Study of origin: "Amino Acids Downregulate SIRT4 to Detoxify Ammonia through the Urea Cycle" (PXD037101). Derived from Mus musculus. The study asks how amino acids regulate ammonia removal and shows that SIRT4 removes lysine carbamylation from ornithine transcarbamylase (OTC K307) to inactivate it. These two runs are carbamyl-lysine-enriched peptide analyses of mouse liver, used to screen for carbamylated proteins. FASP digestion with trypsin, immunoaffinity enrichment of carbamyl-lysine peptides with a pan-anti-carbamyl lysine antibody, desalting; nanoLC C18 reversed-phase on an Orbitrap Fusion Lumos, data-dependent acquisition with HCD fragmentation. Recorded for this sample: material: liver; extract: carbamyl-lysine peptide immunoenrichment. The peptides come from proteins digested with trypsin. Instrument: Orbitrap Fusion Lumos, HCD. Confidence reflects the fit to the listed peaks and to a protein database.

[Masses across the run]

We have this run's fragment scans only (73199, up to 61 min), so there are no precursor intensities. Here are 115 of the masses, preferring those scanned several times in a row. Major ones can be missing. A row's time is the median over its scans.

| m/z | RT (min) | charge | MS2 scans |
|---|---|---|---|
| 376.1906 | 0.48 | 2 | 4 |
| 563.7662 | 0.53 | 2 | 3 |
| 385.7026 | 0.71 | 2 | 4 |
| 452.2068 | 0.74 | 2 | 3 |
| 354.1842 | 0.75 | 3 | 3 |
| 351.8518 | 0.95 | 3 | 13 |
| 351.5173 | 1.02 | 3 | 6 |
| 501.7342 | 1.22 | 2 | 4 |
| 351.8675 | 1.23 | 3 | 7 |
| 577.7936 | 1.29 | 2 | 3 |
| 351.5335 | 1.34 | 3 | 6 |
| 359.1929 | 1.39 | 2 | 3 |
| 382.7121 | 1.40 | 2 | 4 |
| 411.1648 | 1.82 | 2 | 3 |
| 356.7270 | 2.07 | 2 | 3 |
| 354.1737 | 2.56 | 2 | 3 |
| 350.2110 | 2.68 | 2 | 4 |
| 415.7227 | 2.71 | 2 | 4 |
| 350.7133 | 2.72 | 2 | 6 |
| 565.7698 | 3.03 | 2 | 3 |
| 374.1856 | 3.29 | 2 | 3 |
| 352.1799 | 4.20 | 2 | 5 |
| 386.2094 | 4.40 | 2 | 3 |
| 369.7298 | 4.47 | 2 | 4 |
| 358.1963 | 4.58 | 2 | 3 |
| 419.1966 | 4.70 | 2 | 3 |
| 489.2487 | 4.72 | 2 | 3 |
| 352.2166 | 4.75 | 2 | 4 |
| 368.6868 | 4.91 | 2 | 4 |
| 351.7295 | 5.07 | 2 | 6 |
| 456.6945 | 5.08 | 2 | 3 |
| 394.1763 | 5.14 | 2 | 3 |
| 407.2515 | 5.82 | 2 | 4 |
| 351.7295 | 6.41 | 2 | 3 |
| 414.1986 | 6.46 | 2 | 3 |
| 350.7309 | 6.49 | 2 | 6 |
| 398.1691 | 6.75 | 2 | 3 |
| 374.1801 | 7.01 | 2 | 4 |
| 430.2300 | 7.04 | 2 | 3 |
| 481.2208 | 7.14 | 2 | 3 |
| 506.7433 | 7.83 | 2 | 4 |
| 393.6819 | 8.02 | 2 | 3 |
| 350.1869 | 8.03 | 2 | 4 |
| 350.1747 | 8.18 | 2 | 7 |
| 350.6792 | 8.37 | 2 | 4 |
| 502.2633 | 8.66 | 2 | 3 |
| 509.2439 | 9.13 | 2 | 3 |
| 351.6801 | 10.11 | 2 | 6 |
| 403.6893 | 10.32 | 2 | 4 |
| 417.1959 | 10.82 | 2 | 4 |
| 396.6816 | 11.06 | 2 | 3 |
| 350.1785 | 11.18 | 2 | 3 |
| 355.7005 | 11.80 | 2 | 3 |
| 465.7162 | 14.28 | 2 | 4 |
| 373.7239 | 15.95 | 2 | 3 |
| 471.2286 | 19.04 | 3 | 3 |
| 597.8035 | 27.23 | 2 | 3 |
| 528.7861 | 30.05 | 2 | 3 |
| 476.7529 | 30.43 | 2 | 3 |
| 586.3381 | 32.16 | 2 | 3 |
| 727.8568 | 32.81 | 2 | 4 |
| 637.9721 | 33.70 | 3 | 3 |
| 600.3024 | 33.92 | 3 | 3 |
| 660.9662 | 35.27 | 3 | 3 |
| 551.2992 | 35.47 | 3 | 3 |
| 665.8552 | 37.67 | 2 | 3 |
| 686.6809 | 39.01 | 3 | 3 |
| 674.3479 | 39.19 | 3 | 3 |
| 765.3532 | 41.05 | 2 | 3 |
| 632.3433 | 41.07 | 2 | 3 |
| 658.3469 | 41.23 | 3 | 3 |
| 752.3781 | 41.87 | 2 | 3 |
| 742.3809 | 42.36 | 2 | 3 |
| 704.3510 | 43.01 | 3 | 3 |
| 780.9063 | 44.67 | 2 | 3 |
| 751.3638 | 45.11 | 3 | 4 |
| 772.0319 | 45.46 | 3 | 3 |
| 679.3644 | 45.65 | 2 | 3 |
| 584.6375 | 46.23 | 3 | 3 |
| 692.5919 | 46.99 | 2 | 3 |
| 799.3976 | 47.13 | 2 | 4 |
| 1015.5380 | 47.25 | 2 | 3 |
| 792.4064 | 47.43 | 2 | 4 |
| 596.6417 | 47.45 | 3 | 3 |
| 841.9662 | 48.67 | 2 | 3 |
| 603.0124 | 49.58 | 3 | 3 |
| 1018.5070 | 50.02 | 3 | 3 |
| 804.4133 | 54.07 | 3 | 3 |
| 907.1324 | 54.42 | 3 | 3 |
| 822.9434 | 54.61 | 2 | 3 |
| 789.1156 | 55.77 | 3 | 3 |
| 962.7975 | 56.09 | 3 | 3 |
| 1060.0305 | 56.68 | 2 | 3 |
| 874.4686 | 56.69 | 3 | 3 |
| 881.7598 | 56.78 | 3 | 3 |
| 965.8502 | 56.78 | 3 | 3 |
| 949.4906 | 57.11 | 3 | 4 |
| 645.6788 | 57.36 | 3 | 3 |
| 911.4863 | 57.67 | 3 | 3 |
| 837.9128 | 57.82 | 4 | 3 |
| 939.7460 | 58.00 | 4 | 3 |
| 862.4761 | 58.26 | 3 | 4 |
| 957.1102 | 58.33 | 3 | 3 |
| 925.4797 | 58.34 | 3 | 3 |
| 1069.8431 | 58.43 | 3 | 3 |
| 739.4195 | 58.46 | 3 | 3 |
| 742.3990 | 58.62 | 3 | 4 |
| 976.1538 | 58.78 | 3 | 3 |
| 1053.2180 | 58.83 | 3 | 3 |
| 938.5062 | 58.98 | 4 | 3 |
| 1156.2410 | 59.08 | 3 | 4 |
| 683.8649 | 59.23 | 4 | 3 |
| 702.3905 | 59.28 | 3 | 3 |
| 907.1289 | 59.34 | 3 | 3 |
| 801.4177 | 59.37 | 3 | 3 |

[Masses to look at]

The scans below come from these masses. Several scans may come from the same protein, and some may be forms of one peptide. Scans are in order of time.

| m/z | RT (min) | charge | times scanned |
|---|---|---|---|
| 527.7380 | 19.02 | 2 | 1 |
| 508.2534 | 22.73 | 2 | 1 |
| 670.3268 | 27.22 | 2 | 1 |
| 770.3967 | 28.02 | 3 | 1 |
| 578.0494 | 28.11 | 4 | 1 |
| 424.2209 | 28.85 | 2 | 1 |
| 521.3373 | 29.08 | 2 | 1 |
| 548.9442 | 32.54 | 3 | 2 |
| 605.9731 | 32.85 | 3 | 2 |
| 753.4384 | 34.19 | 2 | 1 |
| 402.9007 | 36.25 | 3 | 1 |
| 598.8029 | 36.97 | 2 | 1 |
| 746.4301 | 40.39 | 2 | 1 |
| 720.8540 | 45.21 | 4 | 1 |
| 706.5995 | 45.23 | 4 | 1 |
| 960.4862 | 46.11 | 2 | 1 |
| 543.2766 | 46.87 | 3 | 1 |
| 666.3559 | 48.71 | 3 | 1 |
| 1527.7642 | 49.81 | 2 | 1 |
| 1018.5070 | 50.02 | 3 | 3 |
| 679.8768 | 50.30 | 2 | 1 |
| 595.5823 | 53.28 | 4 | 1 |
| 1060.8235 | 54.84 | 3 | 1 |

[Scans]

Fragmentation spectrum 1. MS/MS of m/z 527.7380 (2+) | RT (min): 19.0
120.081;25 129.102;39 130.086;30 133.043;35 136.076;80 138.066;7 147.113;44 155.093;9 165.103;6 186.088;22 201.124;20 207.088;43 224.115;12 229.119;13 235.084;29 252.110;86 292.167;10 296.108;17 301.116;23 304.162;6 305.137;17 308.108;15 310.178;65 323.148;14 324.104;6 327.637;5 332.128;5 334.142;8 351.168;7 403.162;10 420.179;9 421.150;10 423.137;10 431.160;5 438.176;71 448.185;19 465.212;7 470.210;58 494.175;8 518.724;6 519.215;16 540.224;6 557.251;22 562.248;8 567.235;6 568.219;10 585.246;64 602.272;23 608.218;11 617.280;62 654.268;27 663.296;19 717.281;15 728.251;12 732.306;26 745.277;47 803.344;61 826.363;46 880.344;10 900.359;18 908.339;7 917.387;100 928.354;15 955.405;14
Matched peaks: 136.08 -> immonium Y | 201.12 -> a2 | 229.12 -> b2 | 304.16 -> y2 | 323.15 -> y5-H2O(2+) | 562.25 -> y4 | 663.30 -> y5 | 826.36 -> y6 | 955.41 -> y7
Proposed peptides:
- VEYTEEER (0.99)
Protein: Phenylalanine-4-hydroxylase (Pah, P16331)
Looks chimeric with: HNADFC[Carbamidomethyl]YK (2+), giving 147.11 -> y1 | 252.11 -> b2 | 310.18 -> y2 | 438.18 -> b4 | 470.21 -> y3 | 585.25 -> b5 | 617.28 -> y4 | 732.31 -> y5 | 745.28 -> b6 | 803.34 -> y6 | 908.34 -> b7 | 917.39 -> y7

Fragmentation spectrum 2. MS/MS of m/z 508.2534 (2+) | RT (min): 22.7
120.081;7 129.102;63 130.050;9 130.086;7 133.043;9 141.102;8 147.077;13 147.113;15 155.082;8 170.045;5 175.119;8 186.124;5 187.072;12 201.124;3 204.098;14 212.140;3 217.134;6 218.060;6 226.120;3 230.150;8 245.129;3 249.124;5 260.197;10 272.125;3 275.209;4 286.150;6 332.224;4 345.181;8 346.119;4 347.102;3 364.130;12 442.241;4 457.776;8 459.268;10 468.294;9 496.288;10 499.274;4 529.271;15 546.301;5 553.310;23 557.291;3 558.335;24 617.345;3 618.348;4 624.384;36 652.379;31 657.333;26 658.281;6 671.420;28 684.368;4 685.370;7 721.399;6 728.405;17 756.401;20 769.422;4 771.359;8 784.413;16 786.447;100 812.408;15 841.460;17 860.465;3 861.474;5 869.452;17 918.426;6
Matched peaks: 130.05 -> y1-NH3 | 133.04 -> immonium C(cam) | 147.08 -> y1 | 187.07 -> y2-NH3 | 204.10 -> y2 | 286.15 -> b2 | 346.12 -> y3-H2O | 347.10 -> y3-NH3 | 364.13 -> y3 | 468.29 -> a4 | 496.29 -> b4 | 553.31 -> b5 | 624.38 -> a6 | 652.38 -> b6 | 784.41 -> a7 | 812.41 -> b7
Proposed peptides:
- REPIGVC[Carbamidomethyl]GQ (0.99)
Protein: Aldehyde dehydrogenase 1A1 (Aldh1a1, P24549) (or a close relative)

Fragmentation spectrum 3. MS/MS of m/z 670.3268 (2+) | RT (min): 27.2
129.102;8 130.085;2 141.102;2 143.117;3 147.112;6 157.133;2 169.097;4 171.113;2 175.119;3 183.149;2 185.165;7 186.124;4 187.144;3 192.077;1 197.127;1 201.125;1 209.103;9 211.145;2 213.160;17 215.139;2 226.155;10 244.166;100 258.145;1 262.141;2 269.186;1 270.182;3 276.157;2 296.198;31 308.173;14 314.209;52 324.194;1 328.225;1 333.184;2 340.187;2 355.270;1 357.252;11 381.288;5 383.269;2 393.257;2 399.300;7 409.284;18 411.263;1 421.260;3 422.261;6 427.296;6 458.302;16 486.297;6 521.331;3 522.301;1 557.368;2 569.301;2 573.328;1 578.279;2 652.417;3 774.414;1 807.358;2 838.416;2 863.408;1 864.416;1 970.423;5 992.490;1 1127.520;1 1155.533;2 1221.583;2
Matched peaks: 129.10 -> y1-H2O | 130.09 -> y1-NH3 | 147.11 -> y1 | 157.13 -> a2 | 262.14 -> y2 | 333.18 -> y3 | 578.28 -> y9(2+) | 807.36 -> y7 | 970.42 -> y8 | 1155.53 -> y9
Proposed peptides:
- ALK[Carbamidomethyl]YC[Carbamidomethyl]AGWADK (0.40)
Protein: Aldehyde dehydrogenase 1A1 (Aldh1a1, P24549), if the peptide is right

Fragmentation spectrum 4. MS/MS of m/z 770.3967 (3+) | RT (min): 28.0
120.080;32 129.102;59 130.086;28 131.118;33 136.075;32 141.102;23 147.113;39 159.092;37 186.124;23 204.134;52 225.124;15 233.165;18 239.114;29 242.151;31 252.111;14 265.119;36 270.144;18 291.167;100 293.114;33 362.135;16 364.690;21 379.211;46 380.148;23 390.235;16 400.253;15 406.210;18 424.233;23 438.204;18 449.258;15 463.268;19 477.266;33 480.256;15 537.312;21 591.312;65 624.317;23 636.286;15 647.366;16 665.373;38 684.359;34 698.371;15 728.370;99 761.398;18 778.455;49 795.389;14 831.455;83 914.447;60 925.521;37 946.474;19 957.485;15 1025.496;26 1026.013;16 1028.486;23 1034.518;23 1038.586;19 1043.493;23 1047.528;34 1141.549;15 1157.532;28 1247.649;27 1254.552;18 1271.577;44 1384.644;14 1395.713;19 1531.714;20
Matched peaks: 120.08 -> immonium F | 129.10 -> y1-H2O | 130.09 -> y1-NH3 | 147.11 -> y1 | 159.09 -> immonium W | 186.12 -> y2-H2O | 204.13 -> y2 | 225.12 -> b2-NH3 | 239.11 -> int. HT | 242.15 -> b2 | 252.11 -> int. HN | 291.17 -> y3 | 364.69 -> y7(2+) | 379.21 -> b3 | 390.24 -> y4 | 400.25 -> int. TK[Carbamidomethyl]I | 424.23 -> int. HTK[Carbamidomethyl] | 463.27 -> b7(2+) | 477.27 -> y5 | 480.26 -> b4 | 537.31 -> int. HTK[Carbamidomethyl]I | 591.31 -> y6 | 636.29 -> y11(2+) | 647.37 -> b5-H2O | 665.37 -> b5 | 698.37 -> b11(2+) | 728.37 -> y7 | 778.46 -> b6 | 914.45 -> y8 | 925.52 -> b7 | 957.49 -> y16-NH3(2+) | 1026.01 -> y17-NH3(2+) | 1034.52 -> y17(2+) | 1043.49 -> y9 | 1157.53 -> y10 | 1254.55 -> y11-NH3 | 1271.58 -> y11 | 1384.64 -> y12 | 1531.71 -> y13
Proposed peptides:
- IQHTK[Carbamidomethyl]IFINNEWHNSVSGK (0.90)
Protein: Aldehyde dehydrogenase 1A1 (Aldh1a1, P24549)

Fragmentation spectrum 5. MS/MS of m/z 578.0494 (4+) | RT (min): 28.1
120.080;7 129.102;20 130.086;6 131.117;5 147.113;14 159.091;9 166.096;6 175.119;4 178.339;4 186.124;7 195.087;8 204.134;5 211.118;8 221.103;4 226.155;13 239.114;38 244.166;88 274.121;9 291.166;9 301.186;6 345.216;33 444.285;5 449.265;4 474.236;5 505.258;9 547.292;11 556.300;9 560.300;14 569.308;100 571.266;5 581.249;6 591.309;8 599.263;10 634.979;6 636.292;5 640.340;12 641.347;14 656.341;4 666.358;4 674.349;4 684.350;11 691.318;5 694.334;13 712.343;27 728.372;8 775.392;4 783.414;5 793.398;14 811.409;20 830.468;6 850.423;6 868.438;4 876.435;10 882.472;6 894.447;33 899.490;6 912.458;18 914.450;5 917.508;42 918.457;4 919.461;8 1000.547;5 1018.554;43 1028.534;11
Matched peaks: 120.08 -> immonium F | 129.10 -> y1-H2O | 130.09 -> y1-NH3 | 147.11 -> y1 | 159.09 -> immonium W | 186.12 -> y2-H2O | 204.13 -> y2 | 291.17 -> y3 | 591.31 -> y6 | 636.29 -> y11(2+) | 728.37 -> y7 | 914.45 -> y8
Proposed peptides:
- IQHTK[Carbamidomethyl]IFINNEWHNSVSGK (0.30)
Protein: Aldehyde dehydrogenase 1A1 (Aldh1a1, P24549), if the peptide is right

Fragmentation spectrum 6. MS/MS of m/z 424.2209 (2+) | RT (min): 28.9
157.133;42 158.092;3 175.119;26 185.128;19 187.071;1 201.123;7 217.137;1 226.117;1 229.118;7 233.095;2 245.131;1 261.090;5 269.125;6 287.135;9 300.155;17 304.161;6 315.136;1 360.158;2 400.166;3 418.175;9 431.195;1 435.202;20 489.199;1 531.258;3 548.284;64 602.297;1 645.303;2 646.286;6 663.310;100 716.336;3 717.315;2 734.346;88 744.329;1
Matched peaks: 157.13 -> a2 | 158.09 -> y1-NH3 | 175.12 -> y1 | 185.13 -> b2 | 187.07 -> int. AD | 201.12 -> int. DL-CO | 217.14 -> int. LM-CO | 229.12 -> int. DL | 233.10 -> int. ME-CO | 245.13 -> int. LM | 261.09 -> int. ME | 287.14 -> y2-NH3 | 300.16 -> b3 | 304.16 -> y2 | 360.16 -> int. DLM | 418.18 -> y3-NH3 | 431.20 -> int. ADLM | 435.20 -> y3 | 489.20 -> int. DLME | 531.26 -> y4-NH3 | 548.28 -> y4 | 645.30 -> y5-H2O | 646.29 -> y5-NH3 | 663.31 -> y5 | 716.34 -> y6-H2O | 734.35 -> y6
Proposed peptides:
- LADLMER (0.99)
Protein: Aldehyde dehydrogenase 1A1 (Aldh1a1, P24549) (or a close relative)

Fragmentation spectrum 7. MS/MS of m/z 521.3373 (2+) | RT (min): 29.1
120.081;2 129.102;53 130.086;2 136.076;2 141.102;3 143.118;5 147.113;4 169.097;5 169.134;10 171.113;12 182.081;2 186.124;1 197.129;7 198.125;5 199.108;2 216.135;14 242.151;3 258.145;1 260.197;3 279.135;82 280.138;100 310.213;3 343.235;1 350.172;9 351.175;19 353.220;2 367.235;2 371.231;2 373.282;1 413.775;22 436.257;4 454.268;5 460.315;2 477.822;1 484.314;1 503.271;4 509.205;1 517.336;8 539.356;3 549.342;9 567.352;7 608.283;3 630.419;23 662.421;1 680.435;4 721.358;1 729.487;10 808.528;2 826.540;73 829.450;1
Matched peaks: 129.10 -> y1-H2O | 130.09 -> y1-NH3 | 147.11 -> y1 | 198.13 -> b2-H2O | 199.11 -> b2-NH3 | 216.14 -> b2 | 258.15 -> int. LGS | 260.20 -> y2 | 310.21 -> int. PVL | 367.24 -> int. PVLG | 371.23 -> int. LGSI | 373.28 -> y3 | 413.78 -> y8(2+) | 454.27 -> int. PVLGS | 460.32 -> y4 | 477.82 -> y9(2+) | 517.34 -> y5 | 567.35 -> int. PVLGSI | 630.42 -> y6 | 729.49 -> y7 | 808.53 -> y8-H2O | 826.54 -> y8
Proposed peptides:
- SKPVLGSIIK (0.99)
Protein: Phenylalanine-4-hydroxylase (Pah, P16331)

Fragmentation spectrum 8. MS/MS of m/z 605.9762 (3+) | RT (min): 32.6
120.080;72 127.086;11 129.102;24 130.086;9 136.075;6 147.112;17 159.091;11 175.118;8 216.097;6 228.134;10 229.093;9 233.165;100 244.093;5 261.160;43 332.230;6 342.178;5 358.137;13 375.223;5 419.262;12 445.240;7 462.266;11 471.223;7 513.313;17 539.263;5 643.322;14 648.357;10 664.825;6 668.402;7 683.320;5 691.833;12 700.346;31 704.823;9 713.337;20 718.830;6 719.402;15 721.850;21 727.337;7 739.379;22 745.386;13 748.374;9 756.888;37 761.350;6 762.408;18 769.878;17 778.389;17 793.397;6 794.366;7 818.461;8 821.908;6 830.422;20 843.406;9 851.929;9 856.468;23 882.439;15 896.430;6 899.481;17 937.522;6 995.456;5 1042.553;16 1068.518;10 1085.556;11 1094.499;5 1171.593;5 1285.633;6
Matched peaks: nothing assigned
Proposed peptides: none found

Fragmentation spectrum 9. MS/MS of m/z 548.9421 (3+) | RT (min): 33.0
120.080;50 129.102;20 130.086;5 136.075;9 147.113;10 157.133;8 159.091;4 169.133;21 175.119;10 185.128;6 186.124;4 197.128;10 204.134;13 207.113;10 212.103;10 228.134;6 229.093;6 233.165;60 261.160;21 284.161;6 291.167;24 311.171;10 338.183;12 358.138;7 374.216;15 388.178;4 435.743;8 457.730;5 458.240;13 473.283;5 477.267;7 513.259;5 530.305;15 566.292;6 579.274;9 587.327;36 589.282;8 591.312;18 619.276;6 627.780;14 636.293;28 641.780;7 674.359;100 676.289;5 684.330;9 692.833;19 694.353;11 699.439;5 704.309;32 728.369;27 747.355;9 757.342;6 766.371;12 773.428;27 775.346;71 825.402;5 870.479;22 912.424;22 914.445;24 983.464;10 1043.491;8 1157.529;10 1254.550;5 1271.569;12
Relative to scan 4, this peptide measures about 664.36 Da lighter. Recurring here: scan 4's y5, y6, y7, y8, y9, y10, y11 and y11(2+). Shifted by that mass: scan 4's b7 to 261.16 (b2 here).
Matched peaks: 120.08 -> immonium F | 129.10 -> y1-H2O | 130.09 -> y1-NH3 | 147.11 -> y1 | 159.09 -> immonium W | 186.12 -> y2-H2O | 204.13 -> y2 | 233.17 -> a2 | 261.16 -> b2 | 291.17 -> y3 | 358.14 -> int. NNE | 457.73 -> y8(2+) | 477.27 -> y5 | 579.27 -> y10(2+) | 591.31 -> y6 | 627.78 -> y11-NH3(2+) | 636.29 -> y11(2+) | 692.83 -> y12(2+) | 728.37 -> y7 | 766.37 -> y13(2+) | 914.45 -> y8 | 1043.49 -> y9 | 1157.53 -> y10 | 1254.55 -> y11-NH3 | 1271.57 -> y11
Proposed peptides:
- IFINNEWHNSVSGK (0.99)
Protein: Aldehyde dehydrogenase 1A1 (Aldh1a1, P24549)

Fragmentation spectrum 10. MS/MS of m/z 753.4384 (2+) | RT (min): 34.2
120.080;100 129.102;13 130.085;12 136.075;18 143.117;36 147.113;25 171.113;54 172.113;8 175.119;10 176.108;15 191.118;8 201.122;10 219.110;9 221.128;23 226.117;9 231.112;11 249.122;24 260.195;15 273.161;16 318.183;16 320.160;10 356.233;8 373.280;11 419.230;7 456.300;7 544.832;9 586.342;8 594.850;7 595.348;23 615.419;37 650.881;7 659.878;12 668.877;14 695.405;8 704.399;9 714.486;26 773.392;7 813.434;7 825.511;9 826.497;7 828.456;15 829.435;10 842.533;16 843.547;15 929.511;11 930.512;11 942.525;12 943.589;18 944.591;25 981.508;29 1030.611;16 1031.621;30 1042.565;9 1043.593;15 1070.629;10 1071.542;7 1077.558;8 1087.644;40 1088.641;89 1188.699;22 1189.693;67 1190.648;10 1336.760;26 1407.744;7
Matched peaks: 120.08 -> immonium F | 129.10 -> y1-H2O | 130.09 -> y1-NH3 | 143.12 -> a2 | 147.11 -> y1 | 171.11 -> b2 | 191.12 -> int. AF-CO | 219.11 -> int. AF | 221.13 -> int. FT-CO | 231.11 -> int. FT-H2O | 249.12 -> int. FT | 260.20 -> y2 | 318.18 -> b3 | 320.16 -> int. AFT | 373.28 -> y3 | 419.23 -> b4 | 586.34 -> y11-NH3(2+) | 594.85 -> y11(2+) | 615.42 -> y5 | 659.88 -> y12-NH3(2+) | 714.49 -> y6 | 825.51 -> y7-NH3 | 842.53 -> y7 | 943.59 -> y8 | 1030.61 -> y9 | 1070.63 -> y10-NH3 | 1087.64 -> y10 | 1188.70 -> y11
Proposed peptides:
- VAFTGSTQVGK[Carbamidomethyl]LIK (0.75)
Protein: Aldehyde dehydrogenase 1A1 (Aldh1a1, P24549), if the peptide is right

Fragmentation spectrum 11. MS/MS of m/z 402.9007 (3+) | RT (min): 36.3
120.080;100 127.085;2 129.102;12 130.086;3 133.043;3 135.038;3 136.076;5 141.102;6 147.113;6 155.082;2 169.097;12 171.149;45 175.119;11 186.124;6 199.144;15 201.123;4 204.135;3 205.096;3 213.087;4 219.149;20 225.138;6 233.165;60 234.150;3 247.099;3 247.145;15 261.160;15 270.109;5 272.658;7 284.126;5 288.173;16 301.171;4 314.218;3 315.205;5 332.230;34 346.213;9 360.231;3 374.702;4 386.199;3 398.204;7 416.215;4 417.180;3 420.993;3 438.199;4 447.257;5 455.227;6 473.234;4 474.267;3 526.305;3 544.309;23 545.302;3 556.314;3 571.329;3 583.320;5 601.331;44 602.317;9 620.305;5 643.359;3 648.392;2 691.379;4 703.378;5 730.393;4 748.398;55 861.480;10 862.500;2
Matched peaks: 120.08 -> immonium F | 127.09 -> int. GP-CO | 129.10 -> y1-H2O | 130.09 -> y1-NH3 | 147.11 -> y1 | 155.08 -> int. GP | 171.15 -> a2 | 199.14 -> b2 | 205.10 -> int. FG | 213.09 -> int. PD | 219.15 -> int. VF-CO | 233.17 -> int. FI-CO | 247.15 -> int. VF | 261.16 -> int. FI | 270.11 -> int. GPD | 272.66 -> y4(2+) | 301.17 -> y5(2+) | 314.22 -> y2-H2O | 315.21 -> y2-NH3 | 332.23 -> y2 | 346.21 -> b3 | 360.23 -> int. VFI | 374.70 -> y6(2+) | 398.20 -> int. PDK[Carbamidomethyl] | 417.18 -> int. FGPD | 447.26 -> y3 | 455.23 -> int. GPDK[Carbamidomethyl] | 544.31 -> y4 | 583.32 -> y5-H2O | 601.33 -> y5 | 730.39 -> y6-H2O | 748.40 -> y6 | 861.48 -> y7
Proposed peptides:
- VVFIFGPDK[Carbamidomethyl]K (0.75)
Protein: Peroxiredoxin-6 (Prdx6, O08709), if the peptide is right

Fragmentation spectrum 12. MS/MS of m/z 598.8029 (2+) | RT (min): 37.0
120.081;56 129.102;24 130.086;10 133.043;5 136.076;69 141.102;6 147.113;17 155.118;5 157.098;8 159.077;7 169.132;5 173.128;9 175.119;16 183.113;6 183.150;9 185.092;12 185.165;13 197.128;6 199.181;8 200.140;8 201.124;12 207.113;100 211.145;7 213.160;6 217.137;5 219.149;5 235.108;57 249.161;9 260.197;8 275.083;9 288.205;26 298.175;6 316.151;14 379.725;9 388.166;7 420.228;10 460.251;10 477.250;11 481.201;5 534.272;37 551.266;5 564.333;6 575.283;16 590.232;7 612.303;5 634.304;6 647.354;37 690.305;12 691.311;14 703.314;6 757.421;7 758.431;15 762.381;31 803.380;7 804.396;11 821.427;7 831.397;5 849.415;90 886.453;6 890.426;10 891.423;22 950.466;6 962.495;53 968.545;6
Matched peaks: 129.10 -> y1-H2O | 130.09 -> y1-NH3 | 133.04 -> immonium C(cam) | 136.08 -> immonium Y | 147.11 -> y1 | 173.13 -> int. LS-CO | 183.11 -> int. LS-H2O | 201.12 -> int. LS | 207.11 -> a2 | 235.11 -> b2 | 260.20 -> y2 | 275.08 -> int. GGC[Carbamidomethyl] | 316.15 -> int. LSD | 388.17 -> int. LGGC[Carbamidomethyl] | 420.23 -> y3 | 477.25 -> y4 | 534.27 -> y5 | 647.35 -> y6 | 762.38 -> y7 | 831.40 -> y8-H2O | 849.42 -> y8 | 962.50 -> y9
Proposed peptides:
- AYLSDLGGC[Carbamidomethyl]IK (0.99)
Protein: Aldehyde dehydrogenase 1A1 (Aldh1a1, P24549)

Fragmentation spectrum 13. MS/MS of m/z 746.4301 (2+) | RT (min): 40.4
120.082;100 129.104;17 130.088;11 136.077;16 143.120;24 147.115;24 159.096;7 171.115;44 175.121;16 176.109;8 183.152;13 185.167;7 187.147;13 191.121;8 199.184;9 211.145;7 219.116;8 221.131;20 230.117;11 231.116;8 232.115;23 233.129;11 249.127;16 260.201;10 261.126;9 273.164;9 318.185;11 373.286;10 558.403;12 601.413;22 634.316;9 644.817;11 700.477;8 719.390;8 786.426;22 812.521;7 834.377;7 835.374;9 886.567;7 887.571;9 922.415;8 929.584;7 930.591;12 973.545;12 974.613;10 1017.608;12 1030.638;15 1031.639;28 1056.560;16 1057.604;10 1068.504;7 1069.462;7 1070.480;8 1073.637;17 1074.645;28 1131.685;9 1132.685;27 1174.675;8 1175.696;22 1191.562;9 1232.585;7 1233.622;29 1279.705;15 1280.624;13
Matched peaks: 120.08 -> immonium F | 129.10 -> y1-H2O | 130.09 -> y1-NH3 | 143.12 -> a2 | 147.12 -> y1 | 171.12 -> b2 | 260.20 -> y2 | 318.19 -> b3 | 373.29 -> y3 | 601.41 -> y5 | 700.48 -> y6 | 929.58 -> y8 | 1073.64 -> y10 | 1174.68 -> y11
Proposed peptides:
- VAFTGSTQVGK[Carbamyl]LIK (0.90)
Protein: Aldehyde dehydrogenase 1A1 (Aldh1a1, P24549)

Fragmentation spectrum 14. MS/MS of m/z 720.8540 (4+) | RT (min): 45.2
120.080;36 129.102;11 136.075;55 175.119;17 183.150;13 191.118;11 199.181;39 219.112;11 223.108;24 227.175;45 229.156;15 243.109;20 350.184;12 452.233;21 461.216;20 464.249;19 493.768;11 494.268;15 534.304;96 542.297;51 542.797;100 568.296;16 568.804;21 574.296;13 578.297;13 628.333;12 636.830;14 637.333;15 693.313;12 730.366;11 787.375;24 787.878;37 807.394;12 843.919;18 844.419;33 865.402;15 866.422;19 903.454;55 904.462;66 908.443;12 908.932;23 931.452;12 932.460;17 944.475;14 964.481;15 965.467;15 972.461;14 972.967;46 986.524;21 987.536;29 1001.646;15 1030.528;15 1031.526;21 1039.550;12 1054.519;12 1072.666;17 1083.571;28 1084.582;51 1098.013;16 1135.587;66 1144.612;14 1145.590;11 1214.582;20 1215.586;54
Matched peaks: 120.08 -> immonium F | 136.08 -> immonium Y | 175.12 -> y1 | 191.12 -> a2 | 219.11 -> b2 | 461.22 -> b4 | 534.30 -> y4 | 568.30 -> y9(2+) | 574.30 -> b5 | 636.83 -> y10(2+) | 637.33 -> y10(2+) 13C | 787.38 -> y13(2+) | 787.88 -> y13(2+) 13C | 807.39 -> y21(3+) | 843.92 -> y14(2+) | 844.42 -> y14(2+) 13C | 908.44 -> y15(2+) | 964.48 -> y7-NH3 | 972.46 -> y17(2+) | 1135.59 -> y9
Proposed peptides:
- FANQILSYGAELDADHPGFK[Carbamidomethyl]DPVYR (0.35)
Protein: Phenylalanine-4-hydroxylase (Pah, P16331), if the peptide is right

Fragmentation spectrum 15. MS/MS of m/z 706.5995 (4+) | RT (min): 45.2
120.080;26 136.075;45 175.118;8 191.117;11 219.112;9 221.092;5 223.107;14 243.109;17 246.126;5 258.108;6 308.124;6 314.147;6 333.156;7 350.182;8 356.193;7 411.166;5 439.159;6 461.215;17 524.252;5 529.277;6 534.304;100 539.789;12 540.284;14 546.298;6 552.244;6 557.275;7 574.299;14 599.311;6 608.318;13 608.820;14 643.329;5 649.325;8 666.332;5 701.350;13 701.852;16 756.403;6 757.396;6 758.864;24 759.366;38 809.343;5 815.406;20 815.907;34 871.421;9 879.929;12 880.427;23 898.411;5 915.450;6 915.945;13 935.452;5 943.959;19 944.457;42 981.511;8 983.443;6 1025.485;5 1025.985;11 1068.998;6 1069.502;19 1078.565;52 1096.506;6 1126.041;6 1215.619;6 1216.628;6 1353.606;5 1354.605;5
Matched peaks: 120.08 -> immonium F | 136.08 -> immonium Y | 175.12 -> y1 | 191.12 -> a2 | 219.11 -> b2 | 221.09 -> int. YG | 243.11 -> int. NQ | 258.11 -> int. GAE | 308.12 -> int. SYG | 314.15 -> int. ANQ | 333.16 -> b3 | 356.19 -> int. NQI | 439.16 -> int. DADH | 461.22 -> b4 | 534.30 -> y4 | 539.79 -> y9(2+) | 557.28 -> b5-NH3 | 574.30 -> b5 | 599.31 -> y10-H2O(2+) | 608.32 -> y10(2+) | 608.82 -> y10(2+) 13C | 649.33 -> y5 | 701.35 -> y12(2+) | 701.85 -> y12(2+) 13C | 756.40 -> b7-H2O | 757.40 -> b7-NH3 | 758.86 -> y13(2+) | 759.37 -> y13(2+) 13C | 815.41 -> y14(2+) | 815.91 -> y14(2+) 13C | 871.42 -> y15-NH3(2+) | 879.93 -> y15(2+) | 880.43 -> y15(2+) 13C | 915.45 -> y16(2+) | 935.45 -> y17-NH3(2+) | 943.96 -> y17(2+) | 981.51 -> y8 | 1025.49 -> y18(2+) | 1025.99 -> y18(2+) 13C | 1069.00 -> y19(2+) | 1078.57 -> y9 | 1215.62 -> y10 | 1216.63 -> y10 13C
Proposed peptides:
- FANQILSYGAELDADHPGFKDPVYR (0.99)
Protein: Phenylalanine-4-hydroxylase (Pah, P16331)

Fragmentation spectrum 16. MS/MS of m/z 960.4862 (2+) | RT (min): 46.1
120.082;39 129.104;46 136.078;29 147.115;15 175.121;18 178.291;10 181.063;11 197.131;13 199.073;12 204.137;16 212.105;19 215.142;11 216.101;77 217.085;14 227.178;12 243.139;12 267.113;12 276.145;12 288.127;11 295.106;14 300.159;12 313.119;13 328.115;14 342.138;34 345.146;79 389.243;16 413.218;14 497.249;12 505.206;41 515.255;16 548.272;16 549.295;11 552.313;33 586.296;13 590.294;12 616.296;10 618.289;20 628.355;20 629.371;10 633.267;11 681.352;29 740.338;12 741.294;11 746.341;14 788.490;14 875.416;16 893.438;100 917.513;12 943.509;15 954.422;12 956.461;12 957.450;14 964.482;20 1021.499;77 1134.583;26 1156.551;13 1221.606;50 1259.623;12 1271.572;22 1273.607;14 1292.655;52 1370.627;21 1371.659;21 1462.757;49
Matched peaks: 129.10 -> y1-H2O | 136.08 -> immonium Y | 147.12 -> y1 | 199.07 -> b2-NH3 | 215.14 -> int. EI-CO | 216.10 -> b2 | 243.14 -> int. EI | 300.16 -> int. EIG | 328.12 -> b3-NH3 | 345.15 -> b3 | 389.24 -> y3 | 497.25 -> b5-H2O | 515.26 -> b5 | 552.31 -> y4 | 618.29 -> int. PDEYI | 681.35 -> y5 | 875.42 -> y7-H2O | 893.44 -> y7 | 964.48 -> y8 | 1021.50 -> y9 | 1134.58 -> y10 | 1221.61 -> y11 | 1292.66 -> y12 | 1462.76 -> y14
Proposed peptides:
- SQEIGLASLGAPDEYIEK (0.99)
Protein: Phenylalanine-4-hydroxylase (Pah, P16331)

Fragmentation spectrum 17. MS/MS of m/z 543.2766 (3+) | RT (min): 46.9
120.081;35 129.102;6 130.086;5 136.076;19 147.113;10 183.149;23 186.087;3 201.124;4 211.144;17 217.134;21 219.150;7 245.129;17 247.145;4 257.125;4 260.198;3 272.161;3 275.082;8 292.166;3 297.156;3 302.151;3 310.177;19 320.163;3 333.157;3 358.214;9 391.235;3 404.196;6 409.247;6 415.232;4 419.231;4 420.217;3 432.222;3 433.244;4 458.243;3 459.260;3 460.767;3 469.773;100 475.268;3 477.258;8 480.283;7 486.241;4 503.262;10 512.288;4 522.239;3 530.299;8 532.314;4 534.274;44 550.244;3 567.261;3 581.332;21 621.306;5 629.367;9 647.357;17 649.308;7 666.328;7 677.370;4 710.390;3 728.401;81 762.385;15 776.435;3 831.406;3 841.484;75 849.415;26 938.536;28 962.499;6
Against scan 12, the neutral mass is about 431.22 Da heavier. Recurring here: scan 12's y1, y2, y5, y6, y7, y8 and y9. Moved by the same mass: that scan's b2 to 666.33 (b6 here).
Matched peaks: 120.08 -> immonium F | 129.10 -> y1-H2O | 130.09 -> y1-NH3 | 136.08 -> immonium Y | 147.11 -> y1 | 219.15 -> a2 | 247.15 -> b2 | 257.13 -> int. ANA | 260.20 -> y2 | 275.08 -> int. GGC[Carbamidomethyl] | 333.16 -> int. FAN | 404.20 -> int. FANA | 432.22 -> b4 | 475.27 -> a5 | 486.24 -> b5-NH3 | 503.26 -> b5 | 534.27 -> y5 | 647.36 -> y6 | 666.33 -> b6 | 762.39 -> y7 | 831.41 -> y8-H2O | 849.42 -> y8 | 962.50 -> y9
Proposed peptides:
- VFANAYLSDLGGC[Carbamidomethyl]IK (0.99)
Protein: Aldehyde dehydrogenase 1A1 (Aldh1a1, P24549)
Looks chimeric with: FPLFTAVYK (2+), giving 245.13 -> b2 | 310.18 -> y2 | 358.21 -> b3 | 409.25 -> y3 | 480.28 -> y4 | 581.33 -> y5 | 677.37 -> b6 | 728.40 -> y6 | 776.44 -> b7 | 841.48 -> y7 | 938.54 -> y8

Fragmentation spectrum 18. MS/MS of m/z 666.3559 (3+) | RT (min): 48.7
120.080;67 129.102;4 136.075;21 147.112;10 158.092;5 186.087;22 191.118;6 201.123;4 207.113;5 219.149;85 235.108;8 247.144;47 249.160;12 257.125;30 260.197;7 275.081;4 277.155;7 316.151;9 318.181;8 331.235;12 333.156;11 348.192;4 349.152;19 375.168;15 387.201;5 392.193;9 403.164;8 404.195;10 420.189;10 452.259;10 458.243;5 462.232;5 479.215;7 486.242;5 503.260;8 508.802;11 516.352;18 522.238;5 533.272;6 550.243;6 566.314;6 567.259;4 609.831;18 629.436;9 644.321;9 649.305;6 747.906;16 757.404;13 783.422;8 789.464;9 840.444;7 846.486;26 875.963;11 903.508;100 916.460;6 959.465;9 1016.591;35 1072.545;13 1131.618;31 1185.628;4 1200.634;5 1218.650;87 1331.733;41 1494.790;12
Relative to scan 17, this peptide measures about 369.24 Da heavier. The peaks in common include scan 17's b2, b5, y1 and y2. Moved by the same mass: that scan's y5 to 903.51 (y8 here), y6 to 1016.59 (y9 here), y7 to 1131.62 (y10 here), y8 to 1218.65 (y11 here), y9 to 1331.73 (y12 here).
Matched peaks: 120.08 -> immonium F | 129.10 -> y1-H2O | 136.08 -> immonium Y | 147.11 -> y1 | 158.09 -> int. AN-CO | 186.09 -> int. AN | 201.12 -> int. LS | 207.11 -> int. AY-CO | 219.15 -> a2 | 235.11 -> int. AY | 247.14 -> b2 | 249.16 -> int. YL-CO | 257.13 -> int. ANA | 260.20 -> y2 | 275.08 -> int. GGC[Carbamidomethyl] | 277.16 -> int. YL | 316.15 -> int. LSD | 318.18 -> b3 | 331.24 -> y3 | 333.16 -> int. FAN | 348.19 -> int. AYL | 349.15 -> int. NAY | 404.20 -> int. FANA | 420.19 -> int. ANAY | 452.26 -> y8(2+) | 462.23 -> int. NAYL | 479.22 -> int. YLSD | 503.26 -> b5 | 508.80 -> y9(2+) | 516.35 -> y4 | 566.31 -> y10(2+) | 609.83 -> y11(2+) | 629.44 -> y5 | 649.31 -> b6-NH3 | 747.91 -> y13(2+) | 783.42 -> y14(2+) | 789.46 -> y6 | 840.44 -> y15(2+) | 846.49 -> y7 | 875.96 -> y16(2+) | 903.51 -> y8 | 1016.59 -> y9 | 1131.62 -> y10 | 1200.63 -> y11-H2O | 1218.65 -> y11 | 1331.73 -> y12 | 1494.79 -> y13
Proposed peptides:
- VFANAYLSDLGGC[Carbamidomethyl]IK[Carbamidomethyl]ALK (0.90)
Protein: Aldehyde dehydrogenase 1A1 (Aldh1a1, P24549)

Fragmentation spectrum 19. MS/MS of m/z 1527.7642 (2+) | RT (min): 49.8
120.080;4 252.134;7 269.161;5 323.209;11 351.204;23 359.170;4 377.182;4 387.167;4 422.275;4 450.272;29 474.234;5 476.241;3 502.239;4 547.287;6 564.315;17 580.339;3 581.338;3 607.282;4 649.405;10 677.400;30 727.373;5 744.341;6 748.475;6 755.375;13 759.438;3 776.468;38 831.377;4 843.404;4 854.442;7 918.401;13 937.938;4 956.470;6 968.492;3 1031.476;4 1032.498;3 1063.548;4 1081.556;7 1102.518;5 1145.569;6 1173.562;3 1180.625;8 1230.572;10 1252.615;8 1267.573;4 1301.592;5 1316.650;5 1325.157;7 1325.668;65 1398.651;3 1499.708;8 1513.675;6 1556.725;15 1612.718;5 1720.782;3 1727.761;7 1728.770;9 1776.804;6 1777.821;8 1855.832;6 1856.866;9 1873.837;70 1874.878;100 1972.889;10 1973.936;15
Matched peaks: 120.08 -> immonium F | 252.13 -> int. PPG | 351.20 -> int. PPGV | 387.17 -> b4-H2O | 450.27 -> int. PPGVV | 474.23 -> a5 | 476.24 -> y4 | 502.24 -> b5 | 564.32 -> int. PPGVVN | 607.28 -> y5 | 727.37 -> a8 | 744.34 -> y6 | 755.38 -> b8 | 831.38 -> y7 | 854.44 -> b9 | 918.40 -> y8 | 968.49 -> b10 | 1031.48 -> y9 | 1063.55 -> b11-H2O | 1081.56 -> b11 | 1102.52 -> y10 | 1173.56 -> y11 | 1180.63 -> b12 | 1230.57 -> y12 | 1301.59 -> y13 | 1316.65 -> y27-NH3(2+) | 1325.16 -> y27(2+) | 1325.67 -> y27(2+) 13C | 1499.71 -> y15 | 1556.73 -> y16 | 1776.80 -> y18 | 1777.82 -> y18 13C | 1855.83 -> y19-H2O | 1856.87 -> y19-NH3
Proposed peptides:
- EAGFPPGVVNIVPGYGPTAGAAISSHMDVDK isolated at M+1 (0.99)
Protein: Aldehyde dehydrogenase 1A1 (Aldh1a1, P24549)

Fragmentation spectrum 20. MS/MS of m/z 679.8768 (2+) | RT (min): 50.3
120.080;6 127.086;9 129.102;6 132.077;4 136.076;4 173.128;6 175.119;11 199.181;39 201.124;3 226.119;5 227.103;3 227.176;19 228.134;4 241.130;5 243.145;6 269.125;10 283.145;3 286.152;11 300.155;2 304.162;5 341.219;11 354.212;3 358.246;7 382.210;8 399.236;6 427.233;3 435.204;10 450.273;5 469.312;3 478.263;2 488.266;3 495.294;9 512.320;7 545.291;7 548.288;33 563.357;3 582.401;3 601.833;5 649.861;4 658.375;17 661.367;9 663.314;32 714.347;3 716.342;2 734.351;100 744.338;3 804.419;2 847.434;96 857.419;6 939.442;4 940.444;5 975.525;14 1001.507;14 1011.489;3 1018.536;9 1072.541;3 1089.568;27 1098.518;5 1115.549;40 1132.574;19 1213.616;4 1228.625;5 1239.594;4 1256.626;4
Relative to scan 6, the neutral mass is about 511.31 Da heavier. Recurring here: that scan's y1, y2, y3, y4, y5 and y6.
Matched peaks: 175.12 -> y1 | 199.18 -> a2 | 227.18 -> b2 | 228.13 -> int. LN | 286.15 -> y2-H2O | 300.16 -> int. LAD | 304.16 -> y2 | 341.22 -> b3 | 399.24 -> int. LNK[Carbamyl] | 435.20 -> y3 | 495.29 -> b4-NH3 | 512.32 -> b4 | 548.29 -> y4 | 663.31 -> y5 | 716.34 -> y6-H2O | 734.35 -> y6 | 847.43 -> y7 | 1001.51 -> y8-NH3 | 1018.54 -> y8 | 1115.55 -> y9-NH3 | 1132.57 -> y9
Proposed peptides:
- LLNK[Carbamyl]LADLMER (0.85)
Protein: Aldehyde dehydrogenase 1A1 (Aldh1a1, P24549) (or a close relative)

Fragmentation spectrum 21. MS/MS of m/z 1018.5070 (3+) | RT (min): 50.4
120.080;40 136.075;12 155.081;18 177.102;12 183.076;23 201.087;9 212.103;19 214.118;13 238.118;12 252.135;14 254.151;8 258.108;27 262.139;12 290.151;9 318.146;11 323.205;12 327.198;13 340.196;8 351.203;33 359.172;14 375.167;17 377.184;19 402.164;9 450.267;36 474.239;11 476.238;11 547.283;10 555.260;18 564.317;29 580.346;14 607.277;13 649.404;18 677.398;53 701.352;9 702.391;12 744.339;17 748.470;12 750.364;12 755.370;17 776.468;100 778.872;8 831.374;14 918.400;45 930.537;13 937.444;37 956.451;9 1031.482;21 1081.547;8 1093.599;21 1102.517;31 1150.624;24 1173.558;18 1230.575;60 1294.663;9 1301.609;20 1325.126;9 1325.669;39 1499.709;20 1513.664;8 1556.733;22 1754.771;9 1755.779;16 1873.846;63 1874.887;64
Matched peaks: 120.08 -> immonium F | 136.08 -> immonium Y | 155.08 -> int. PG | 183.08 -> b2-H2O | 201.09 -> b2 | 214.12 -> int. VN | 252.14 -> int. PPG | 254.15 -> int. PGV | 258.11 -> b3 | 262.14 -> y2 | 318.15 -> int. PGY | 351.20 -> int. PPGV | 375.17 -> int. PGYG | 450.27 -> int. PPGVV | 476.24 -> y4 | 564.32 -> int. PPGVVN | 580.35 -> int. PGVVNI | 607.28 -> y5 | 744.34 -> y6 | 750.36 -> y15(2+) | 755.37 -> b8 | 778.87 -> y16(2+) | 831.37 -> y7 | 918.40 -> y8 | 937.44 -> y19(2+) | 1031.48 -> y9 | 1102.52 -> y10 | 1173.56 -> y11 | 1230.58 -> y12 | 1301.61 -> y13 | 1499.71 -> y15 | 1556.73 -> y16 | 1873.85 -> y19
Proposed peptides:
- EAGFPPGVVNIVPGYGPTAGAAISSHMDVDK (0.99)
Protein: Aldehyde dehydrogenase 1A1 (Aldh1a1, P24549)

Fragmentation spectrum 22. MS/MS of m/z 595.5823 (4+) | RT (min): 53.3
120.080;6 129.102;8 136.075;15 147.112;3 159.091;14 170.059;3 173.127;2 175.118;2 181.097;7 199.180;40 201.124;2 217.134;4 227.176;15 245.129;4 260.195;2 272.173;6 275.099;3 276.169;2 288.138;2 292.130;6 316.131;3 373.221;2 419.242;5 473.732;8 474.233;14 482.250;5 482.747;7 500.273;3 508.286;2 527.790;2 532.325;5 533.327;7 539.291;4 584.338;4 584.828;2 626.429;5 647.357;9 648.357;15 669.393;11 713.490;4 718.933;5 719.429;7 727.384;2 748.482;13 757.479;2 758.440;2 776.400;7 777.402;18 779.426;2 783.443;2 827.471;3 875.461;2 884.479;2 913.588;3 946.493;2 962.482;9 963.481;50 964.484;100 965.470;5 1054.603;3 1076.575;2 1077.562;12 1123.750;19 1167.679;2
Matched peaks: 129.10 -> y1-H2O | 147.11 -> y1 | 199.18 -> a2 | 227.18 -> b2 | 260.20 -> y2 | 500.27 -> b5 | 527.79 -> y8(2+) | 584.34 -> y9(2+) | 669.39 -> y11(2+) | 718.93 -> y12(2+) | 719.43 -> y12(2+) 13C | 727.38 -> b7 | 757.48 -> y6 | 783.44 -> y13(2+) | 875.46 -> y15-NH3(2+) | 1054.60 -> y8 | 1167.68 -> y9
Proposed peptides:
- ILADSINSEVGILC[Carbamidomethyl]HALQK[Carbamidomethyl]IK (0.60)
- ILADSINSEVGILC[Carbamidomethyl]H[Carbamidomethyl]ALQKIK (0.10)
The fragments leave the site open.
Protein: Phenylalanine-4-hydroxylase (Pah, P16331), if the peptide is right

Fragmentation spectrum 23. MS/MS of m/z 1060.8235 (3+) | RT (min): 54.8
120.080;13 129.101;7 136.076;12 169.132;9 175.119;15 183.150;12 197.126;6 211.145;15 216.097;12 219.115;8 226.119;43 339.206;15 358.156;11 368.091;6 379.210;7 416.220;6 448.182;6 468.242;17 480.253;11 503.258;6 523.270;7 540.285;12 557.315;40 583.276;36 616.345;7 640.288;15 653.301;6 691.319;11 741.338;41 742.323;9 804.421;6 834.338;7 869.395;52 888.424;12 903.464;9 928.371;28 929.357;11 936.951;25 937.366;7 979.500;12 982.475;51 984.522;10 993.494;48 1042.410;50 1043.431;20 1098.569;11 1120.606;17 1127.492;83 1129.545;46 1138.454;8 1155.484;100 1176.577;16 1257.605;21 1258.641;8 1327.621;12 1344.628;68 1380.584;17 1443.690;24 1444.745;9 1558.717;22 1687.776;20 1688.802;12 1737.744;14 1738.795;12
Matched peaks: 120.08 -> immonium F | 136.08 -> immonium Y | 175.12 -> y1 | 183.15 -> int. IP-CO | 211.15 -> int. IP | 216.10 -> int. SQ | 226.12 -> int. PQ | 339.21 -> int. IPQ | 379.21 -> y3 | 468.24 -> int. PQLE | 480.25 -> y4 | 583.28 -> int. PQLED | 640.29 -> y5 | 741.34 -> y6 | 869.40 -> y7 | 928.37 -> b7 | 982.48 -> y8 | 1042.41 -> b8 | 1127.49 -> a9 | 1129.55 -> y9 | 1138.45 -> b9-NH3 | 1155.48 -> b9 | 1257.61 -> y10 | 1327.62 -> y11-NH3 | 1344.63 -> y11 | 1380.58 -> b11 | 1443.69 -> y12 | 1558.72 -> y13 | 1687.78 -> y14 | 1737.74 -> b14
Proposed peptides:
- YC[Carbamidomethyl]GFREDNIPQLEDVSQFLQTC[Carbamidomethyl]TGFR (0.99)
Protein: Phenylalanine-4-hydroxylase (Pah, P16331)

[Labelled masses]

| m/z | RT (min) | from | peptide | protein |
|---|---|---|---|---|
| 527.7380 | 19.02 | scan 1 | VEYTEEER | Pah |
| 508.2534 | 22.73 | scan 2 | REPIGVC[Carbamidomethyl]GQ | Aldh1a1 (or a close relative) |
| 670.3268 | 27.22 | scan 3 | ALK[Carbamidomethyl]YC[Carbamidomethyl]AGWADK (only a guess) | Aldh1a1, if the peptide is right |
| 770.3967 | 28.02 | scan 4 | IQHTK[Carbamidomethyl]IFINNEWHNSVSGK | Aldh1a1 |
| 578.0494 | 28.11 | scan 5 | IQHTK[Carbamidomethyl]IFINNEWHNSVSGK (only a guess) | Aldh1a1, if the peptide is right |
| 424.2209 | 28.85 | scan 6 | LADLMER | Aldh1a1 (or a close relative) |
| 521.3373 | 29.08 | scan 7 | SKPVLGSIIK | Pah |
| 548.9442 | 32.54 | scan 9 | IFINNEWHNSVSGK | Aldh1a1 |
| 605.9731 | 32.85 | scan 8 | not assigned | - |
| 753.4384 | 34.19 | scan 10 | VAFTGSTQVGK[Carbamidomethyl]LIK (uncertain) | Aldh1a1, if the peptide is right |
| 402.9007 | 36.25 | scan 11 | VVFIFGPDK[Carbamidomethyl]K (uncertain) | Prdx6, if the peptide is right |
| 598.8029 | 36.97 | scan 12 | AYLSDLGGC[Carbamidomethyl]IK | Aldh1a1 |
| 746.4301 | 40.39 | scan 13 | VAFTGSTQVGK[Carbamyl]LIK | Aldh1a1 |
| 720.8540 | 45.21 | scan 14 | FANQILSYGAELDADHPGFK[Carbamidomethyl]DPVYR (only a guess) | Pah, if the peptide is right |
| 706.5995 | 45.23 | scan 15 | FANQILSYGAELDADHPGFKDPVYR | Pah |
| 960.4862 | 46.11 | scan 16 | SQEIGLASLGAPDEYIEK | Pah |
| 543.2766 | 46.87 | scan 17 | VFANAYLSDLGGC[Carbamidomethyl]IK | Aldh1a1 |
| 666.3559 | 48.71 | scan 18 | VFANAYLSDLGGC[Carbamidomethyl]IK[Carbamidomethyl]ALK | Aldh1a1 |
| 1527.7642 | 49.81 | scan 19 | EAGFPPGVVNIVPGYGPTAGAAISSHMDVDK isolated at M+1 | Aldh1a1 |
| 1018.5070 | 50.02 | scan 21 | EAGFPPGVVNIVPGYGPTAGAAISSHMDVDK | Aldh1a1 |
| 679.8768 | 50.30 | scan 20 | LLNK[Carbamyl]LADLMER | Aldh1a1 (or a close relative) |
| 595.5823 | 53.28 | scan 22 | ILADSINSEVGILC[Carbamidomethyl]HALQK[Carbamidomethyl]IK (uncertain) | Pah, if the peptide is right |
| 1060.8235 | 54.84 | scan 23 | YC[Carbamidomethyl]GFREDNIPQLEDVSQFLQTC[Carbamidomethyl]TGFR | Pah |

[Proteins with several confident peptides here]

- Scans 1, 7, 15, 16 and 23: 5 peptides of Phenylalanine-4-hydroxylase (Pah, P16331). These scans cover residues 87-96, 131-155, 177-184, 216-241 and 303-320 of its 453 residues. Scans 14 and 22 may belong here too.
- Scans 2, 4, 6, 9, 12, 13, 17, 18, 19, 20 and 21: 10 peptides of Aldehyde dehydrogenase 1A1 (Aldh1a1, P24549). These scans cover residues 18-36, 88-98, 114-131, 157-165 and 211-255 of its 501 residues. 3 of the peptides could also come from a close relative. Scans 3, 5 and 10 may belong here too.